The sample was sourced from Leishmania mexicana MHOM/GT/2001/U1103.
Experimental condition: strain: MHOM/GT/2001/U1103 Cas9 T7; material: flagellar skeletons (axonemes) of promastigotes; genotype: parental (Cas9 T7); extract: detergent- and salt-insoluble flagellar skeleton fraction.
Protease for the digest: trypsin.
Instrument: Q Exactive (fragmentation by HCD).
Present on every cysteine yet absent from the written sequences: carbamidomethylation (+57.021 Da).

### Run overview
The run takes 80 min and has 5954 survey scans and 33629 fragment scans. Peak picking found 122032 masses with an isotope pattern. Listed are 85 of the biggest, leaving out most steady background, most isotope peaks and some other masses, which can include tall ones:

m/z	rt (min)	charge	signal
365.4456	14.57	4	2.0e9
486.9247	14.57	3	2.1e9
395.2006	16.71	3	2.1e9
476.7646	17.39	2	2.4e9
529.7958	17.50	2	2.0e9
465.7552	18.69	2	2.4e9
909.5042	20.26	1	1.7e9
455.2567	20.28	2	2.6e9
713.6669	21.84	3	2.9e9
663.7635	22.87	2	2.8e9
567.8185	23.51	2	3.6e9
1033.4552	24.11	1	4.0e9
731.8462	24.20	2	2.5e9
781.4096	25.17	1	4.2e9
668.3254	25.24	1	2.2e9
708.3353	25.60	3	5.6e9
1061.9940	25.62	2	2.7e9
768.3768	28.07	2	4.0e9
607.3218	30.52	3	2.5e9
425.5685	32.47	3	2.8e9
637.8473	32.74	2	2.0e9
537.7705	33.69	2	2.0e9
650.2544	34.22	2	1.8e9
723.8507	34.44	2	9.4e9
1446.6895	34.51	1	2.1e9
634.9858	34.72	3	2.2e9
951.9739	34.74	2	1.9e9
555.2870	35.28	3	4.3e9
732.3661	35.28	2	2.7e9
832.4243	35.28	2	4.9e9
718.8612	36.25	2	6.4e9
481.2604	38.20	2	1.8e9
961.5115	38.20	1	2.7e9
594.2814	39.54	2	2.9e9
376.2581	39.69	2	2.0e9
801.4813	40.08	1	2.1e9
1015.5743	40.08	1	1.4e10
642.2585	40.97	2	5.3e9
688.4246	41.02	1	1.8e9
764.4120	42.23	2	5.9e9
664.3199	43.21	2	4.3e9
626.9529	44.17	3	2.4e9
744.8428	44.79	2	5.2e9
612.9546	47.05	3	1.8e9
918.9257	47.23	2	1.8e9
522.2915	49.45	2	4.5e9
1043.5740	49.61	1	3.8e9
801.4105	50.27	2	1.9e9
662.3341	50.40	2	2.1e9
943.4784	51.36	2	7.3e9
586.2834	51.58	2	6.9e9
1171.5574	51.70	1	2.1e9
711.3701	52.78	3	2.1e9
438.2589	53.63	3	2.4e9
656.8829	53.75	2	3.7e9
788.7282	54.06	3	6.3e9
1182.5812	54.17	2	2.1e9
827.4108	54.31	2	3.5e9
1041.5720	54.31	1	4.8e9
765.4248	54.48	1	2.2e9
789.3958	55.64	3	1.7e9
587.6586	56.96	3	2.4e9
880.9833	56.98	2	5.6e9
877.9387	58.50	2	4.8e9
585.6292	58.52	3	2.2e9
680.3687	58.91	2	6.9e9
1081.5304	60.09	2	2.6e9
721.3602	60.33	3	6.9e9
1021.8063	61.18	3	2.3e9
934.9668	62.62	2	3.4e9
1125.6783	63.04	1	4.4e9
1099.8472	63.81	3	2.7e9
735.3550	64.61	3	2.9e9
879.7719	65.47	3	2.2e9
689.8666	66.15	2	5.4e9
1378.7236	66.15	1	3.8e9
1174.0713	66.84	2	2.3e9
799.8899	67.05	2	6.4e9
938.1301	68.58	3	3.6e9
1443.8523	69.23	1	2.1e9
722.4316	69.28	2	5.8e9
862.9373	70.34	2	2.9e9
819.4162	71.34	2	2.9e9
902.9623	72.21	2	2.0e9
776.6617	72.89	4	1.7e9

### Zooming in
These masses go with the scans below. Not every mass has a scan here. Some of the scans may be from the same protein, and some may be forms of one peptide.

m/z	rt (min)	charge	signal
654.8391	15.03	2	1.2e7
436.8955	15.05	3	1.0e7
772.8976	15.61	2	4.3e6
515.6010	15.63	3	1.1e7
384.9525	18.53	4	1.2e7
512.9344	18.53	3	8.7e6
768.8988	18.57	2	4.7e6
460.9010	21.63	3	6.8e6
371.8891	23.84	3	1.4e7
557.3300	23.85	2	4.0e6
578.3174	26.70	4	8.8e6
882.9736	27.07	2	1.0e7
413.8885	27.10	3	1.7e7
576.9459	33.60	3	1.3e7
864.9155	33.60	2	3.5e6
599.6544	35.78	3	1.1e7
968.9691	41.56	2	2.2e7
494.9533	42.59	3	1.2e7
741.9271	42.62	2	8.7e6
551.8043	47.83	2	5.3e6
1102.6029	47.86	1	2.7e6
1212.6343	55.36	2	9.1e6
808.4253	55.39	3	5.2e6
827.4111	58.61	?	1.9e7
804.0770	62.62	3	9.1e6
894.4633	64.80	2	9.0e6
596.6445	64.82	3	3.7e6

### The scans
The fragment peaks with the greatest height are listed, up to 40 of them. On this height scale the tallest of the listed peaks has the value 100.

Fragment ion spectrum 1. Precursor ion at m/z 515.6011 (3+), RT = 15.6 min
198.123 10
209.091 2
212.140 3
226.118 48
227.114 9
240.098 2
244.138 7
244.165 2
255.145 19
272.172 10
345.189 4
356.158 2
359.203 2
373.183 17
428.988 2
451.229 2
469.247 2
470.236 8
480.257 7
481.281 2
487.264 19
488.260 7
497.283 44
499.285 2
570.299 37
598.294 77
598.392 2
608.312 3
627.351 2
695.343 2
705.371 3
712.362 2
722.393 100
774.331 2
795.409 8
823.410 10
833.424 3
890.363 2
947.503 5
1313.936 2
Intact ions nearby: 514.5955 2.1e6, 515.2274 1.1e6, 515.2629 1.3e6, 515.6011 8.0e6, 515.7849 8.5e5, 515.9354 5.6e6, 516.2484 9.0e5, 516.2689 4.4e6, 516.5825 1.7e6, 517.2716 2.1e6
Marked peaks: [(722.393, "y6"), (598.294, "b5"), (226.118, "internal PQ"), (497.283, "y4"), (570.299, "a5"), (255.145, "y2-NH3"), (373.183, "b3"), (823.410, "b7"), (198.123, "internal PQ-CO"), (272.172, "y2"), (227.114, "b2-NH3"), (470.236, "b4"), (795.409, "a7"), (480.257, "y4-NH3"), (244.138, "b2"), (947.503, "y8"), (345.189, "a3"), (608.312, "y5-NH3"), (833.424, "y7-NH3"), (705.371, "y6-NH3"), (451.229, "internal PQPQ"), (695.343, "b6"), (356.158, "b3-NH3")]
Peptide matches:
- SREPQPQPQPQPR	99%
Protein: Uncharacterized protein (LMXM_31_3150, E9B398)

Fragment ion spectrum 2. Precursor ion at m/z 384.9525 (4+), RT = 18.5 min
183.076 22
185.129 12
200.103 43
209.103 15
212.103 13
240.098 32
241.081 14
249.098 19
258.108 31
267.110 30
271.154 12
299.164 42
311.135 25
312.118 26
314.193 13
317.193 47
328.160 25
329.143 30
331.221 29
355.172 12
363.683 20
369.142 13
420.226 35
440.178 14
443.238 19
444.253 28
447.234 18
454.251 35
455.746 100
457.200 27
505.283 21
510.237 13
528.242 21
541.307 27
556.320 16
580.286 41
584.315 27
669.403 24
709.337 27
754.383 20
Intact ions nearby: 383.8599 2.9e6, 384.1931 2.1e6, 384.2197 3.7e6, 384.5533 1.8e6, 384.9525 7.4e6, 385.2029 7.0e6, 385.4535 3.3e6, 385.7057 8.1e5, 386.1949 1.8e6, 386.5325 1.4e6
Marked peaks: [(455.746, "y7++"), (200.103, "b2"), (299.164, "y4++"), (580.286, "y4-NH3"), (420.226, "y6++"), (240.098, "internal QE-H2O"), (258.108, "internal QE"), (267.110, "internal EH"), (329.143, "internal QEA"), (331.221, "y2"), (709.337, "y5-NH3"), (457.200, "b4"), (328.160, "b3"), (311.135, "b3-NH3"), (183.076, "b2-NH3"), (505.283, "y8++"), (528.242, "b5"), (363.683, "y5++"), (443.238, "y3-NH3"), (249.098, "internal EH-H2O"), (447.234, "y7-NH3++"), (440.178, "b4-NH3"), (314.193, "y2-NH3"), (510.237, "b5-H2O"), (355.172, "y5-NH3++"), (185.129, "internal AL")]
Peptide matches:
- AQQEAVALEHERR	99%
Protein: Uncharacterized protein (LMXM_31_3150, E9B398)

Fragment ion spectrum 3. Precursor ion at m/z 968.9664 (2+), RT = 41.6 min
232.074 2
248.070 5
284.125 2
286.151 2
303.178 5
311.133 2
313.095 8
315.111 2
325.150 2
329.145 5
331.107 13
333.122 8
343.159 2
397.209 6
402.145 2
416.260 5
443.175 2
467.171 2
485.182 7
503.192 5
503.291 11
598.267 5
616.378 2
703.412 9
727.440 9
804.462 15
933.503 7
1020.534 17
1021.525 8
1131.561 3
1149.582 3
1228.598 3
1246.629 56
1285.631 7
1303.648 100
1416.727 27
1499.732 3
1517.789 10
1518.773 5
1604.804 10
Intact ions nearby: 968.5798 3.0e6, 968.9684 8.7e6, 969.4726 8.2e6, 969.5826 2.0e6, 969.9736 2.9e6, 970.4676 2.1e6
Marked peaks: [(1303.648, "y12"), (1246.629, "y11"), (1416.727, "y13"), (1020.534, "y9"), (804.462, "y7"), (503.291, "y4"), (1604.804, "y15"), (1517.789, "y14"), (703.412, "y6"), (333.122, "b3"), (1285.631, "y12-H2O"), (933.503, "y8"), (397.209, "internal LGPE"), (503.192, "b5-H2O"), (303.178, "y2"), (416.260, "y3"), (248.070, "internal CS"), (1228.598, "y11-H2O"), (1131.561, "y10-H2O"), (1149.582, "y10"), (402.145, "b4-H2O"), (616.378, "y5"), (286.151, "y2-NH3"), (443.175, "internal PESE"), (284.125, "internal GPE"), (315.111, "b3-H2O"), (232.074, "internal AC")]
Peptide matches:
- TACSTLGPESETSLSIQR	99%
Protein: Uncharacterized protein (LMXM_31_3150, E9B398)

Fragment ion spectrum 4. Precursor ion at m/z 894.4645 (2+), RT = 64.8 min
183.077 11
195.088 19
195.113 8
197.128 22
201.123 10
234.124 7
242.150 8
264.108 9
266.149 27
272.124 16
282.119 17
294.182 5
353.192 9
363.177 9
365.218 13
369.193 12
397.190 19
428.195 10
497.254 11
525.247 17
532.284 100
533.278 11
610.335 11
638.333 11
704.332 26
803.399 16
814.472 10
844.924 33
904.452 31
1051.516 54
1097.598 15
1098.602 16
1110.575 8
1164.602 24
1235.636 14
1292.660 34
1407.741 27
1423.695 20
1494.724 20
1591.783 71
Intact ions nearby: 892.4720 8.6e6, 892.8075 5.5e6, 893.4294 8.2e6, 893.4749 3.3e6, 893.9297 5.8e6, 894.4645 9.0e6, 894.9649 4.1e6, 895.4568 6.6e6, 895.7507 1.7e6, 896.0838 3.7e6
Marked peaks: [(532.284, "y6"), (1591.783, "y17"), (1051.516, "y11"), (1292.660, "y14"), (844.924, "y18++"), (904.452, "y10"), (266.149, "internal PPA"), (704.332, "y8"), (1164.602, "y12"), (197.128, "b2"), (1423.695, "y15"), (1494.724, "y16"), (397.190, "internal PPAM"), (525.247, "internal PPAMGA"), (803.399, "y9"), (272.124, "internal VGD"), (1235.636, "y13"), (365.218, "b4"), (201.123, "internal TV"), (428.195, "internal PAMGA"), (195.113, "internal PP"), (242.150, "internal GAL"), (294.182, "b3")]
Peptide matches:
- VPPAMGALFTVGDGAAASR	99%
Protein: Uncharacterized protein (LMXM_31_3150, E9B398)

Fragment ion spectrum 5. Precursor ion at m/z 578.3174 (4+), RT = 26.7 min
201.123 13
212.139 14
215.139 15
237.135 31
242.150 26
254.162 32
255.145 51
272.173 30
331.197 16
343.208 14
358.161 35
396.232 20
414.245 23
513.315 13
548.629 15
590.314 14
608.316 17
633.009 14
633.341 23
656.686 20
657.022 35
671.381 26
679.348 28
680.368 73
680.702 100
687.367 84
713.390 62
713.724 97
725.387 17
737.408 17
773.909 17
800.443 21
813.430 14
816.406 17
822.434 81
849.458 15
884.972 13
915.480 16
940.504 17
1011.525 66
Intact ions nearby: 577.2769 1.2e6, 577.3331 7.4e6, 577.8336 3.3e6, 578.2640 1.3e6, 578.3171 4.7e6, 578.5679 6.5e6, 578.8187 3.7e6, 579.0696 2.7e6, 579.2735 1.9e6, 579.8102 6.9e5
Marked peaks: [(680.702, "b21+++ 13C"), (713.724, "y21+++ 13C"), (822.434, "y16++"), (680.368, "b21+++"), (1011.525, "y10"), (713.390, "y21+++"), (255.145, "y2-NH3"), (657.022, "b20+++ 13C"), (254.162, "y2-H2O"), (272.173, "y2"), (671.381, "y7"), (242.150, "internal AVA"), (414.245, "y4"), (633.341, "b19+++ 13C"), (656.686, "b20+++"), (940.504, "b19-NH3++"), (773.909, "y15++"), (725.387, "y14++"), (548.629, "y16+++"), (813.430, "y16-H2O++"), (343.208, "y3"), (633.009, "b19+++"), (513.315, "y5")]
Peptide matches:
- TAVAAPRPPPANRPNESAVAAPR	90%
Protein: Uncharacterized protein (LMXM_31_3150, E9B398)

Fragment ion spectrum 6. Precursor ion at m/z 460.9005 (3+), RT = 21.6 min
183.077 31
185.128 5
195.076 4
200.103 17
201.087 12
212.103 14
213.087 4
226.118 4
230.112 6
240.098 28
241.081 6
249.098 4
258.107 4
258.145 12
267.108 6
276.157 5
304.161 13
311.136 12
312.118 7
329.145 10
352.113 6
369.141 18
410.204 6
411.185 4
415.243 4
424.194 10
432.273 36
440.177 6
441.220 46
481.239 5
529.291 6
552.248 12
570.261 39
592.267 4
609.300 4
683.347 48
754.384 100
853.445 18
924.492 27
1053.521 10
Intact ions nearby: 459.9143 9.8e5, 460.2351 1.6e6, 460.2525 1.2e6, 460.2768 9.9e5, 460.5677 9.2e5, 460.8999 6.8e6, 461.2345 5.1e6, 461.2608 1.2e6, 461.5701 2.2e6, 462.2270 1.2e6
Marked peaks: [(754.384, "y6"), (683.347, "y5"), (441.220, "y3"), (570.261, "y4"), (183.077, "b2-NH3"), (240.098, "internal QE-H2O"), (924.492, "y8"), (853.445, "y7"), (200.103, "b2"), (304.161, "y2"), (311.136, "b3-NH3"), (552.248, "y4-H2O"), (201.087, "internal EA"), (424.194, "y3-NH3"), (329.145, "internal QEA"), (230.112, "internal QE-CO"), (440.177, "b4-NH3"), (267.108, "internal EH"), (185.128, "internal AL"), (258.107, "internal QE"), (249.098, "internal EH-H2O"), (609.300, "b6-H2O")]
Peptide matches:
- AQQEAVALEHER	99%
Protein: Uncharacterized protein (LMXM_31_3150, E9B398)

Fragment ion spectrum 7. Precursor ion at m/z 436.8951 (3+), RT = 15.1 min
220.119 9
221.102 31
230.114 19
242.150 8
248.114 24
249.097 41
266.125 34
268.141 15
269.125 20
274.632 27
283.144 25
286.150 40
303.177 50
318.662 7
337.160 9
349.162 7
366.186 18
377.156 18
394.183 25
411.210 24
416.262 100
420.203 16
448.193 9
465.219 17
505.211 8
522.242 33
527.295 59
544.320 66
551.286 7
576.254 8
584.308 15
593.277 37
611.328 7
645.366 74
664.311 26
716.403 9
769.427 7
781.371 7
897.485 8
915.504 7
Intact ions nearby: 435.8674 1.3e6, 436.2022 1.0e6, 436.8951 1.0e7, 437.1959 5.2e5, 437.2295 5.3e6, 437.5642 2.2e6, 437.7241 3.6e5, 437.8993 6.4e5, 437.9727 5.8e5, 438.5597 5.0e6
Marked peaks: [(416.262, "y3"), (645.366, "y5"), (544.320, "y4"), (527.295, "y4-NH3"), (303.177, "y2"), (286.150, "y2-NH3"), (593.277, "b6"), (266.125, "internal QH"), (522.242, "b5"), (664.311, "b7"), (394.183, "b4"), (230.114, "internal TQ"), (377.156, "b4-NH3"), (366.186, "a4"), (465.219, "internal AQHQ"), (337.160, "internal AQH"), (716.403, "y6"), (242.150, "internal QL"), (576.254, "b6-NH3"), (505.211, "b5-NH3"), (897.485, "y8-H2O"), (769.427, "y7-H2O"), (915.504, "y8")]
Peptide matches:
- GAQHQAATQLQR	85%
Protein: Uncharacterized protein (LMXM_31_3150, E9B398)

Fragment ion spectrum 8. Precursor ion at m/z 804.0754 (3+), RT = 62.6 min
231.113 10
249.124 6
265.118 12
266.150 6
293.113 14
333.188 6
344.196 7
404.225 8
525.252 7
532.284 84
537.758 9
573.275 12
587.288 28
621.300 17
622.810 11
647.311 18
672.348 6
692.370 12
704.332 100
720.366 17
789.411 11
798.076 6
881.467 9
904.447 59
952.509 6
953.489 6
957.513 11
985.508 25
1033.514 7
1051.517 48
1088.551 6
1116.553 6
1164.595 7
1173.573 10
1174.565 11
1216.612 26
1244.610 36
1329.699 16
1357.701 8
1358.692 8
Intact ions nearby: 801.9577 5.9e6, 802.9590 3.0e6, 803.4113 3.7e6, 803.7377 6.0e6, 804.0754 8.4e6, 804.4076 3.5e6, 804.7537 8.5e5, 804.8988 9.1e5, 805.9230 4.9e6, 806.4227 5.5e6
Marked peaks: [(704.332, "y8"), (532.284, "y6"), (904.447, "y10"), (1051.517, "y11"), (1244.610, "b12"), (587.288, "b11++"), (1216.612, "a12"), (985.508, "b9"), (647.311, "y7"), (720.366, "b6"), (621.300, "b5"), (1329.699, "a13"), (293.113, "b2"), (692.370, "a6"), (265.118, "a2"), (622.810, "b12++"), (957.513, "a9"), (231.113, "internal FT-H2O"), (1173.573, "b11"), (404.225, "y4"), (1357.701, "b13"), (525.252, "internal PPAMGA"), (1164.595, "y12"), (1033.514, "y11-H2O"), (333.188, "y3"), (266.150, "internal PPA"), (1116.553, "b10"), (1088.551, "a10"), (249.124, "internal FT")]
Peptide matches:
- YEATRVPPAMGALFTVGDGAAASR picked at isotope +2	99%
Protein: Uncharacterized protein (LMXM_31_3150, E9B398)

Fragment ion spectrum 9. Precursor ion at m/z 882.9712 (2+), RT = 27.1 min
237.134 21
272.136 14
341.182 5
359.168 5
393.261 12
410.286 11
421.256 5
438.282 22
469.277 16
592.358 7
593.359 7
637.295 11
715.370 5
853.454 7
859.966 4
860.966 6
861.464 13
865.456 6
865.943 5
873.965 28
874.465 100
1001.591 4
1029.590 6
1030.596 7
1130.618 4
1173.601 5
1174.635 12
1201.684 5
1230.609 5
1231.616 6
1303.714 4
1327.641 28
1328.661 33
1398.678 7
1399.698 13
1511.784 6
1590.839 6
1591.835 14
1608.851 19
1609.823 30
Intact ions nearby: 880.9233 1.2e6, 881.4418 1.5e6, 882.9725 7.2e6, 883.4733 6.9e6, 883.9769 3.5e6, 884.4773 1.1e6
Marked peaks: [(874.465, "parent-NH3++"), (1327.641, "y14"), (873.965, "parent-H2O++"), (438.282, "b4"), (237.134, "b2-NH3"), (1608.851, "y17"), (1591.835, "y17-NH3"), (272.136, "y2-NH3"), (410.286, "a4"), (592.358, "b6"), (1398.678, "y15"), (1030.596, "b11 13C"), (1231.616, "y13 13C"), (1511.784, "y16"), (1590.839, "b17"), (1029.590, "b11"), (1230.609, "y13"), (1201.684, "b13"), (1173.601, "y12"), (359.168, "y3-NH3"), (421.256, "b4-NH3"), (341.182, "internal PSGV"), (1001.591, "a11"), (1130.618, "b12")]
Peptide matches:
- RPLAPGPPSGVTATSSNR	99%
Protein: Uncharacterized protein (LMXM_31_3150, E9B398)

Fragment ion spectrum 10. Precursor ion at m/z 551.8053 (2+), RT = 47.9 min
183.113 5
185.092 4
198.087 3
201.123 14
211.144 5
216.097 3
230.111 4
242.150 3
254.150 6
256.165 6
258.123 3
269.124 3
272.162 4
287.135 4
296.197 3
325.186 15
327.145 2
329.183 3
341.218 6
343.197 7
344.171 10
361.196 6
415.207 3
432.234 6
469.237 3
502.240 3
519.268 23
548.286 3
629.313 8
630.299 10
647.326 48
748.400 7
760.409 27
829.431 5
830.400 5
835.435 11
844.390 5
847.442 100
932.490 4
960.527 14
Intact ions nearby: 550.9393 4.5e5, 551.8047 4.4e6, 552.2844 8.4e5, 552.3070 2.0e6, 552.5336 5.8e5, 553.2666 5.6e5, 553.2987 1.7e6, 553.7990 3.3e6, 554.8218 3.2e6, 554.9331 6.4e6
Marked peaks: [(847.442, "y7"), (647.326, "y5"), (760.409, "y6"), (519.268, "y4"), (325.186, "b4-H2O"), (201.123, "internal IS"), (960.527, "y8"), (344.171, "y2-NH3"), (630.299, "y5-NH3"), (629.313, "y5-H2O"), (343.197, "b4"), (361.196, "y2"), (432.234, "y3"), (256.165, "b3"), (254.150, "internal AIS-H2O"), (829.431, "y7-H2O"), (183.113, "internal IS-H2O"), (272.162, "internal AIS"), (287.135, "internal QSA"), (329.183, "internal SIQ"), (502.240, "y4-NH3"), (242.150, "internal IQ"), (258.123, "internal AW"), (269.124, "internal QSA-H2O"), (216.097, "internal QS"), (198.087, "internal QS-H2O"), (415.207, "y3-NH3")]
Peptide matches:
- AAISIQSAWR	99%
Protein: Uncharacterized protein (LMXM_31_3150, E9B398)

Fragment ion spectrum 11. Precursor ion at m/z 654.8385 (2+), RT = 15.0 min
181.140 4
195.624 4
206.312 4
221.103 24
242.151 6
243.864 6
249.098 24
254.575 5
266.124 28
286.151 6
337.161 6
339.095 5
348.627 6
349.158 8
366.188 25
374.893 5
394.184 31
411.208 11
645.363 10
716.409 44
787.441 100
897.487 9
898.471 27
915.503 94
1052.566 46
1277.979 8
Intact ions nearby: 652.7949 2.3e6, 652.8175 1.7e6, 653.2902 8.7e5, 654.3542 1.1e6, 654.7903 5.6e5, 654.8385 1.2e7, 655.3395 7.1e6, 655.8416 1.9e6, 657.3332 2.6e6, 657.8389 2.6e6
The same neutral mass as scan 7, at another charge and at about the same time. The peaks in common include that scan's b4, y5, y6 and y8.
Marked peaks: [(787.441, "y7"), (915.503, "y8"), (1052.566, "y9"), (716.409, "y6"), (394.184, "b4"), (266.124, "internal QH"), (898.471, "y8-NH3"), (366.188, "a4"), (645.363, "y5"), (897.487, "y8-H2O"), (286.151, "y2-NH3"), (337.161, "internal AQH"), (242.151, "internal QL")]
Peptide matches:
- GAQHQAATQLQR	90%
Protein: Uncharacterized protein (LMXM_31_3150, E9B398)

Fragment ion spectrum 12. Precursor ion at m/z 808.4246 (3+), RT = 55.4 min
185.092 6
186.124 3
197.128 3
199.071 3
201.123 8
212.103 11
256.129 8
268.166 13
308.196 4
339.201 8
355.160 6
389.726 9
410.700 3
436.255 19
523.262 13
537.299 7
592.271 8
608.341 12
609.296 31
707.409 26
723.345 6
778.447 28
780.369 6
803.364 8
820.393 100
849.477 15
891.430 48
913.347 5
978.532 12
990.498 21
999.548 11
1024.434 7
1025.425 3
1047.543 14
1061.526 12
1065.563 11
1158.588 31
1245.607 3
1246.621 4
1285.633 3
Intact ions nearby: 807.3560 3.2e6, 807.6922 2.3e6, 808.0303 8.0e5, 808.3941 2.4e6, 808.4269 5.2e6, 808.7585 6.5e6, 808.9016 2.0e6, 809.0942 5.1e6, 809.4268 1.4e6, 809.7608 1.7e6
Marked peaks: [(820.393, "y7"), (891.430, "y8"), (609.296, "y5"), (1158.588, "y11"), (990.498, "y9"), (436.255, "internal PPLQ"), (268.166, "internal PAV"), (608.341, "internal PPLQTA"), (1061.526, "y10"), (212.103, "internal PN"), (201.123, "b2"), (256.129, "internal SPA"), (592.271, "y5-NH3"), (339.201, "internal PLQ"), (803.364, "y7-NH3"), (537.299, "internal PPLQT"), (723.345, "y6"), (185.092, "internal SP"), (308.196, "internal LPP"), (1246.621, "y12 13C"), (410.700, "y7++"), (1245.607, "y12")]
Peptide matches:
- SLPPLQTAVAAESPAVAPNPSYSR	90%
Protein: Uncharacterized protein (LMXM_31_3150, E9B398)

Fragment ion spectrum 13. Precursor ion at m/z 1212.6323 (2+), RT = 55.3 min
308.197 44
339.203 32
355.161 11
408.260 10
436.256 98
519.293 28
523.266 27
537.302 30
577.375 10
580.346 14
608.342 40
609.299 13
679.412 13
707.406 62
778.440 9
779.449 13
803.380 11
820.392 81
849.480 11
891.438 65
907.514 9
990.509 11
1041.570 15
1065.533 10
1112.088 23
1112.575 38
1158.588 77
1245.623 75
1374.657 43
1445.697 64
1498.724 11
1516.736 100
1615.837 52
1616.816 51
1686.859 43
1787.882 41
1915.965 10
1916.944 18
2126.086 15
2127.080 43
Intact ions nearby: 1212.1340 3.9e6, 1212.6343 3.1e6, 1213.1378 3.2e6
Marked peaks: [(1516.736, "y15"), (436.256, "internal PPLQ"), (820.392, "y7"), (1158.588, "y11"), (1245.623, "y12"), (891.438, "y8"), (1445.697, "y14"), (1615.837, "y16"), (308.197, "internal LPP"), (1686.859, "y17"), (1374.657, "y13"), (2127.080, "y21 13C"), (1787.882, "y18"), (608.342, "internal PPLQTA"), (339.203, "internal PLQ"), (537.302, "internal PPLQT"), (1112.088, "y22++"), (2126.086, "y21"), (609.299, "y5"), (1498.724, "y15-H2O"), (803.380, "y7-NH3"), (990.509, "y9"), (1915.965, "y19"), (907.514, "b9")]
Peptide matches:
- SLPPLQTAVAAESPAVAPNPSYSR picked at isotope +1	95%
Protein: Uncharacterized protein (LMXM_31_3150, E9B398)

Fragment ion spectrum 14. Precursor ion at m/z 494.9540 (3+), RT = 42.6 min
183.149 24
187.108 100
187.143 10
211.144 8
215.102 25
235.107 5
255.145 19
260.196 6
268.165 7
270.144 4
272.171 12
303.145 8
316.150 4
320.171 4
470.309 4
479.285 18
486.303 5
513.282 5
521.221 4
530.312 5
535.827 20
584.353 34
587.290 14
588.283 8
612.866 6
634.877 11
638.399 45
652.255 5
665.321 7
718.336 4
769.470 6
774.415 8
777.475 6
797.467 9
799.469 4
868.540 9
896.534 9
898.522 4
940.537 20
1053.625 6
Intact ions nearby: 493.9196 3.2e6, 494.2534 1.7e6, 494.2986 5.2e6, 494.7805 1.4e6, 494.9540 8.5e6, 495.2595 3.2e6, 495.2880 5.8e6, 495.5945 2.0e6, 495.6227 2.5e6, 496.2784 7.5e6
Marked peaks: [(187.108, "a2"), (638.399, "y6"), (584.353, "y10++"), (215.102, "b2"), (183.149, "internal PI-CO"), (535.827, "y9++"), (940.537, "y8-NH3"), (255.145, "y2-NH3"), (479.285, "y8++"), (272.171, "y2"), (634.877, "y11++"), (211.144, "internal PI"), (268.165, "internal PAV"), (777.475, "y7-NH3"), (1053.625, "y9-NH3"), (530.312, "internal PIYR"), (320.171, "internal YR"), (316.150, "b3"), (470.309, "y4")]
Peptide matches:
- DVTPIYRPAVVPR	99%
Protein: Uncharacterized protein (LMXM_31_3150, E9B398)

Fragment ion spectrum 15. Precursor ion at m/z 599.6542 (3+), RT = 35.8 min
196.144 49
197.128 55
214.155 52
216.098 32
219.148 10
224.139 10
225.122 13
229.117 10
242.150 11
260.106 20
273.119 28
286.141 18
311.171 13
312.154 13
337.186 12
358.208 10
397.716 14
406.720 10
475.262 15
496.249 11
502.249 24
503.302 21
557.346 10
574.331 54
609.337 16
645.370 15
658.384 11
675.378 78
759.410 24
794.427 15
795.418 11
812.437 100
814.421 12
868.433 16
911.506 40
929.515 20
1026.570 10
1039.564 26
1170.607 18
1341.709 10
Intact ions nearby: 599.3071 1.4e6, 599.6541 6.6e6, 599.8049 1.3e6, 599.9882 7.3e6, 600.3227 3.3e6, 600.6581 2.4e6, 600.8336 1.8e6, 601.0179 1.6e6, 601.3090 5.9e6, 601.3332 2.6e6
Marked peaks: [(812.437, "y7"), (675.378, "y6"), (574.331, "y5"), (214.155, "a2"), (911.506, "y8"), (216.098, "internal SQ"), (273.119, "internal SQG"), (1039.564, "y9"), (260.106, "internal MQ"), (1170.607, "y10"), (609.337, "b6-H2O"), (868.433, "b8-H2O"), (794.427, "y7-H2O"), (397.716, "y7-H2O++"), (312.154, "b3-NH3"), (225.122, "b2-NH3"), (311.171, "b3-H2O"), (795.418, "y7-NH3"), (496.249, "b5-H2O"), (242.150, "b2"), (406.720, "y7++"), (224.139, "b2-H2O")]
Peptide matches:
- QISQGLMQVHTATVQR	99%
Protein: Uncharacterized protein (LMXM_31_3150, E9B398)

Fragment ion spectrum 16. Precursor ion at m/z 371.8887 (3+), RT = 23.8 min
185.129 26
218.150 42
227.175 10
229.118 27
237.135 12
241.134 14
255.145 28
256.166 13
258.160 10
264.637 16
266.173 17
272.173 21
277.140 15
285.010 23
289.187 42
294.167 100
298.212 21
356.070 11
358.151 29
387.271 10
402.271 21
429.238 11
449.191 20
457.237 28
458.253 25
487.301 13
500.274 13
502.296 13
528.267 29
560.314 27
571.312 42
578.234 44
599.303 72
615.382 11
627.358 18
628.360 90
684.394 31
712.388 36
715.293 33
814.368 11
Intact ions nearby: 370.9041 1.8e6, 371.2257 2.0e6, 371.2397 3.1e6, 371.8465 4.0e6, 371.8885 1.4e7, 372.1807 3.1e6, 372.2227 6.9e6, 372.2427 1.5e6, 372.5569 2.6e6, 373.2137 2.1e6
Marked peaks: [(294.167, "b2"), (599.303, "b5"), (571.312, "a5"), (218.150, "y2"), (289.187, "y3"), (712.388, "b6"), (684.394, "a6"), (528.267, "b4"), (229.118, "b3++"), (185.129, "internal AL"), (298.212, "internal ALL"), (402.271, "y4"), (266.173, "a2"), (264.637, "b4++"), (277.140, "b2-NH3"), (256.166, "internal AAL"), (500.274, "a4"), (429.238, "a3"), (227.175, "internal LL")]
Peptide matches:
- RHYAALLAAK	99%
Protein: Uncharacterized protein (LMXM_31_3150, E9B398)
Likely co-fragmented peptide: LWVHECNR, charge 3, m/z 371.85; its peaks: y3 449.191, y4 578.234, y5 715.293, y6 814.368

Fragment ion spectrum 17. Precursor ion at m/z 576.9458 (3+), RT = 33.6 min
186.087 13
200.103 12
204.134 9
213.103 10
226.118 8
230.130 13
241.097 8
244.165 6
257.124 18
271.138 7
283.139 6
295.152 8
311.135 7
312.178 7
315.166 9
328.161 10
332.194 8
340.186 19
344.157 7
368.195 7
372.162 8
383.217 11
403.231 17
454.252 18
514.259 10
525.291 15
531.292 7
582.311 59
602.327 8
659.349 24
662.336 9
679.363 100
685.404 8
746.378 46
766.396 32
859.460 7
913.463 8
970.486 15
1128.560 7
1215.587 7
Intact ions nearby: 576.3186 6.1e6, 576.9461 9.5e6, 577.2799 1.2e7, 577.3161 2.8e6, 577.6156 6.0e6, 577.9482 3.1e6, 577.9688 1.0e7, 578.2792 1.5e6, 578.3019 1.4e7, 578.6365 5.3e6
Marked peaks: [(679.363, "y7"), (582.311, "y6"), (766.396, "y8"), (340.186, "y7++"), (454.252, "y4"), (257.124, "internal ANA"), (525.291, "y5"), (970.486, "y10"), (186.087, "internal AN"), (230.130, "a2"), (200.103, "internal GAA"), (383.217, "y3"), (328.161, "internal ANAA"), (662.336, "y7-NH3"), (295.152, "y2-NH3"), (913.463, "y9"), (226.118, "internal PGA"), (344.157, "internal NAAS"), (271.138, "internal GAAA"), (1215.587, "y13"), (1128.560, "y12"), (368.195, "internal PGAAA"), (312.178, "y2")]
Peptide matches:
- WANAASGTGFSPGAAAHR	99%
Protein: Uncharacterized protein (LMXM_31_3150, E9B398)

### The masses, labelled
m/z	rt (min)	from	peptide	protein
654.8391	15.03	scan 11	GAQHQAATQLQR	Uncharacterized protein (E9B398)
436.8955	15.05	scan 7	GAQHQAATQLQR	Uncharacterized protein (E9B398)
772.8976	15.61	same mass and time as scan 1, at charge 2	SREPQPQPQPQPR	Uncharacterized protein (E9B398)
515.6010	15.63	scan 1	SREPQPQPQPQPR	Uncharacterized protein (E9B398)
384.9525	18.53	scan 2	AQQEAVALEHERR	Uncharacterized protein (E9B398)
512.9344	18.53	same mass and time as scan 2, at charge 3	AQQEAVALEHERR	Uncharacterized protein (E9B398)
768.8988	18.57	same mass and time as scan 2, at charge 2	AQQEAVALEHERR	Uncharacterized protein (E9B398)
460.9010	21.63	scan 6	AQQEAVALEHER	Uncharacterized protein (E9B398)
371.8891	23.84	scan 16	RHYAALLAAK	Uncharacterized protein (E9B398)
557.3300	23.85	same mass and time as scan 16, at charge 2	RHYAALLAAK	Uncharacterized protein (E9B398)
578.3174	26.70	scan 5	TAVAAPRPPPANRPNESAVAAPR	Uncharacterized protein (E9B398)
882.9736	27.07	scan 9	RPLAPGPPSGVTATSSNR	Uncharacterized protein (E9B398)
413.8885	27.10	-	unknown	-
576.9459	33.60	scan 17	WANAASGTGFSPGAAAHR	Uncharacterized protein (E9B398)
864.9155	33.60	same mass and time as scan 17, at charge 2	WANAASGTGFSPGAAAHR	Uncharacterized protein (E9B398)
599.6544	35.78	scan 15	QISQGLMQVHTATVQR	Uncharacterized protein (E9B398)
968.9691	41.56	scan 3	TACSTLGPESETSLSIQR	Uncharacterized protein (E9B398)
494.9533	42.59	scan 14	DVTPIYRPAVVPR	Uncharacterized protein (E9B398)
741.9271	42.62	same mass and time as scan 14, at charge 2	DVTPIYRPAVVPR	Uncharacterized protein (E9B398)
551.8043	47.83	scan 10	AAISIQSAWR	Uncharacterized protein (E9B398)
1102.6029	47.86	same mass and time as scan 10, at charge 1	AAISIQSAWR	Uncharacterized protein (E9B398)
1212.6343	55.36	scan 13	SLPPLQTAVAAESPAVAPNPSYSR picked at isotope +1	Uncharacterized protein (E9B398)
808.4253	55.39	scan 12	SLPPLQTAVAAESPAVAPNPSYSR	Uncharacterized protein (E9B398)
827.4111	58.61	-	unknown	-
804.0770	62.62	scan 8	YEATRVPPAMGALFTVGDGAAASR picked at isotope +2	Uncharacterized protein (E9B398)
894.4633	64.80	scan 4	VPPAMGALFTVGDGAAASR	Uncharacterized protein (E9B398)
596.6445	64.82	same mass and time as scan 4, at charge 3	VPPAMGALFTVGDGAAASR	Uncharacterized protein (E9B398)

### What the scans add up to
- Scans 1, 2, 3, 4, 5, 6, 7, 8, 9, 10, 11, 12, 13, 14, 15, 16 and 17: 15 peptides of Uncharacterized protein (LMXM_31_3150, E9B398). These scans cover residues 70-87, 274-291, 296-319, 383-426, 455-477, 615-638, 759-770, 809-831, 873-882 and 981-996 of its 2377 residues.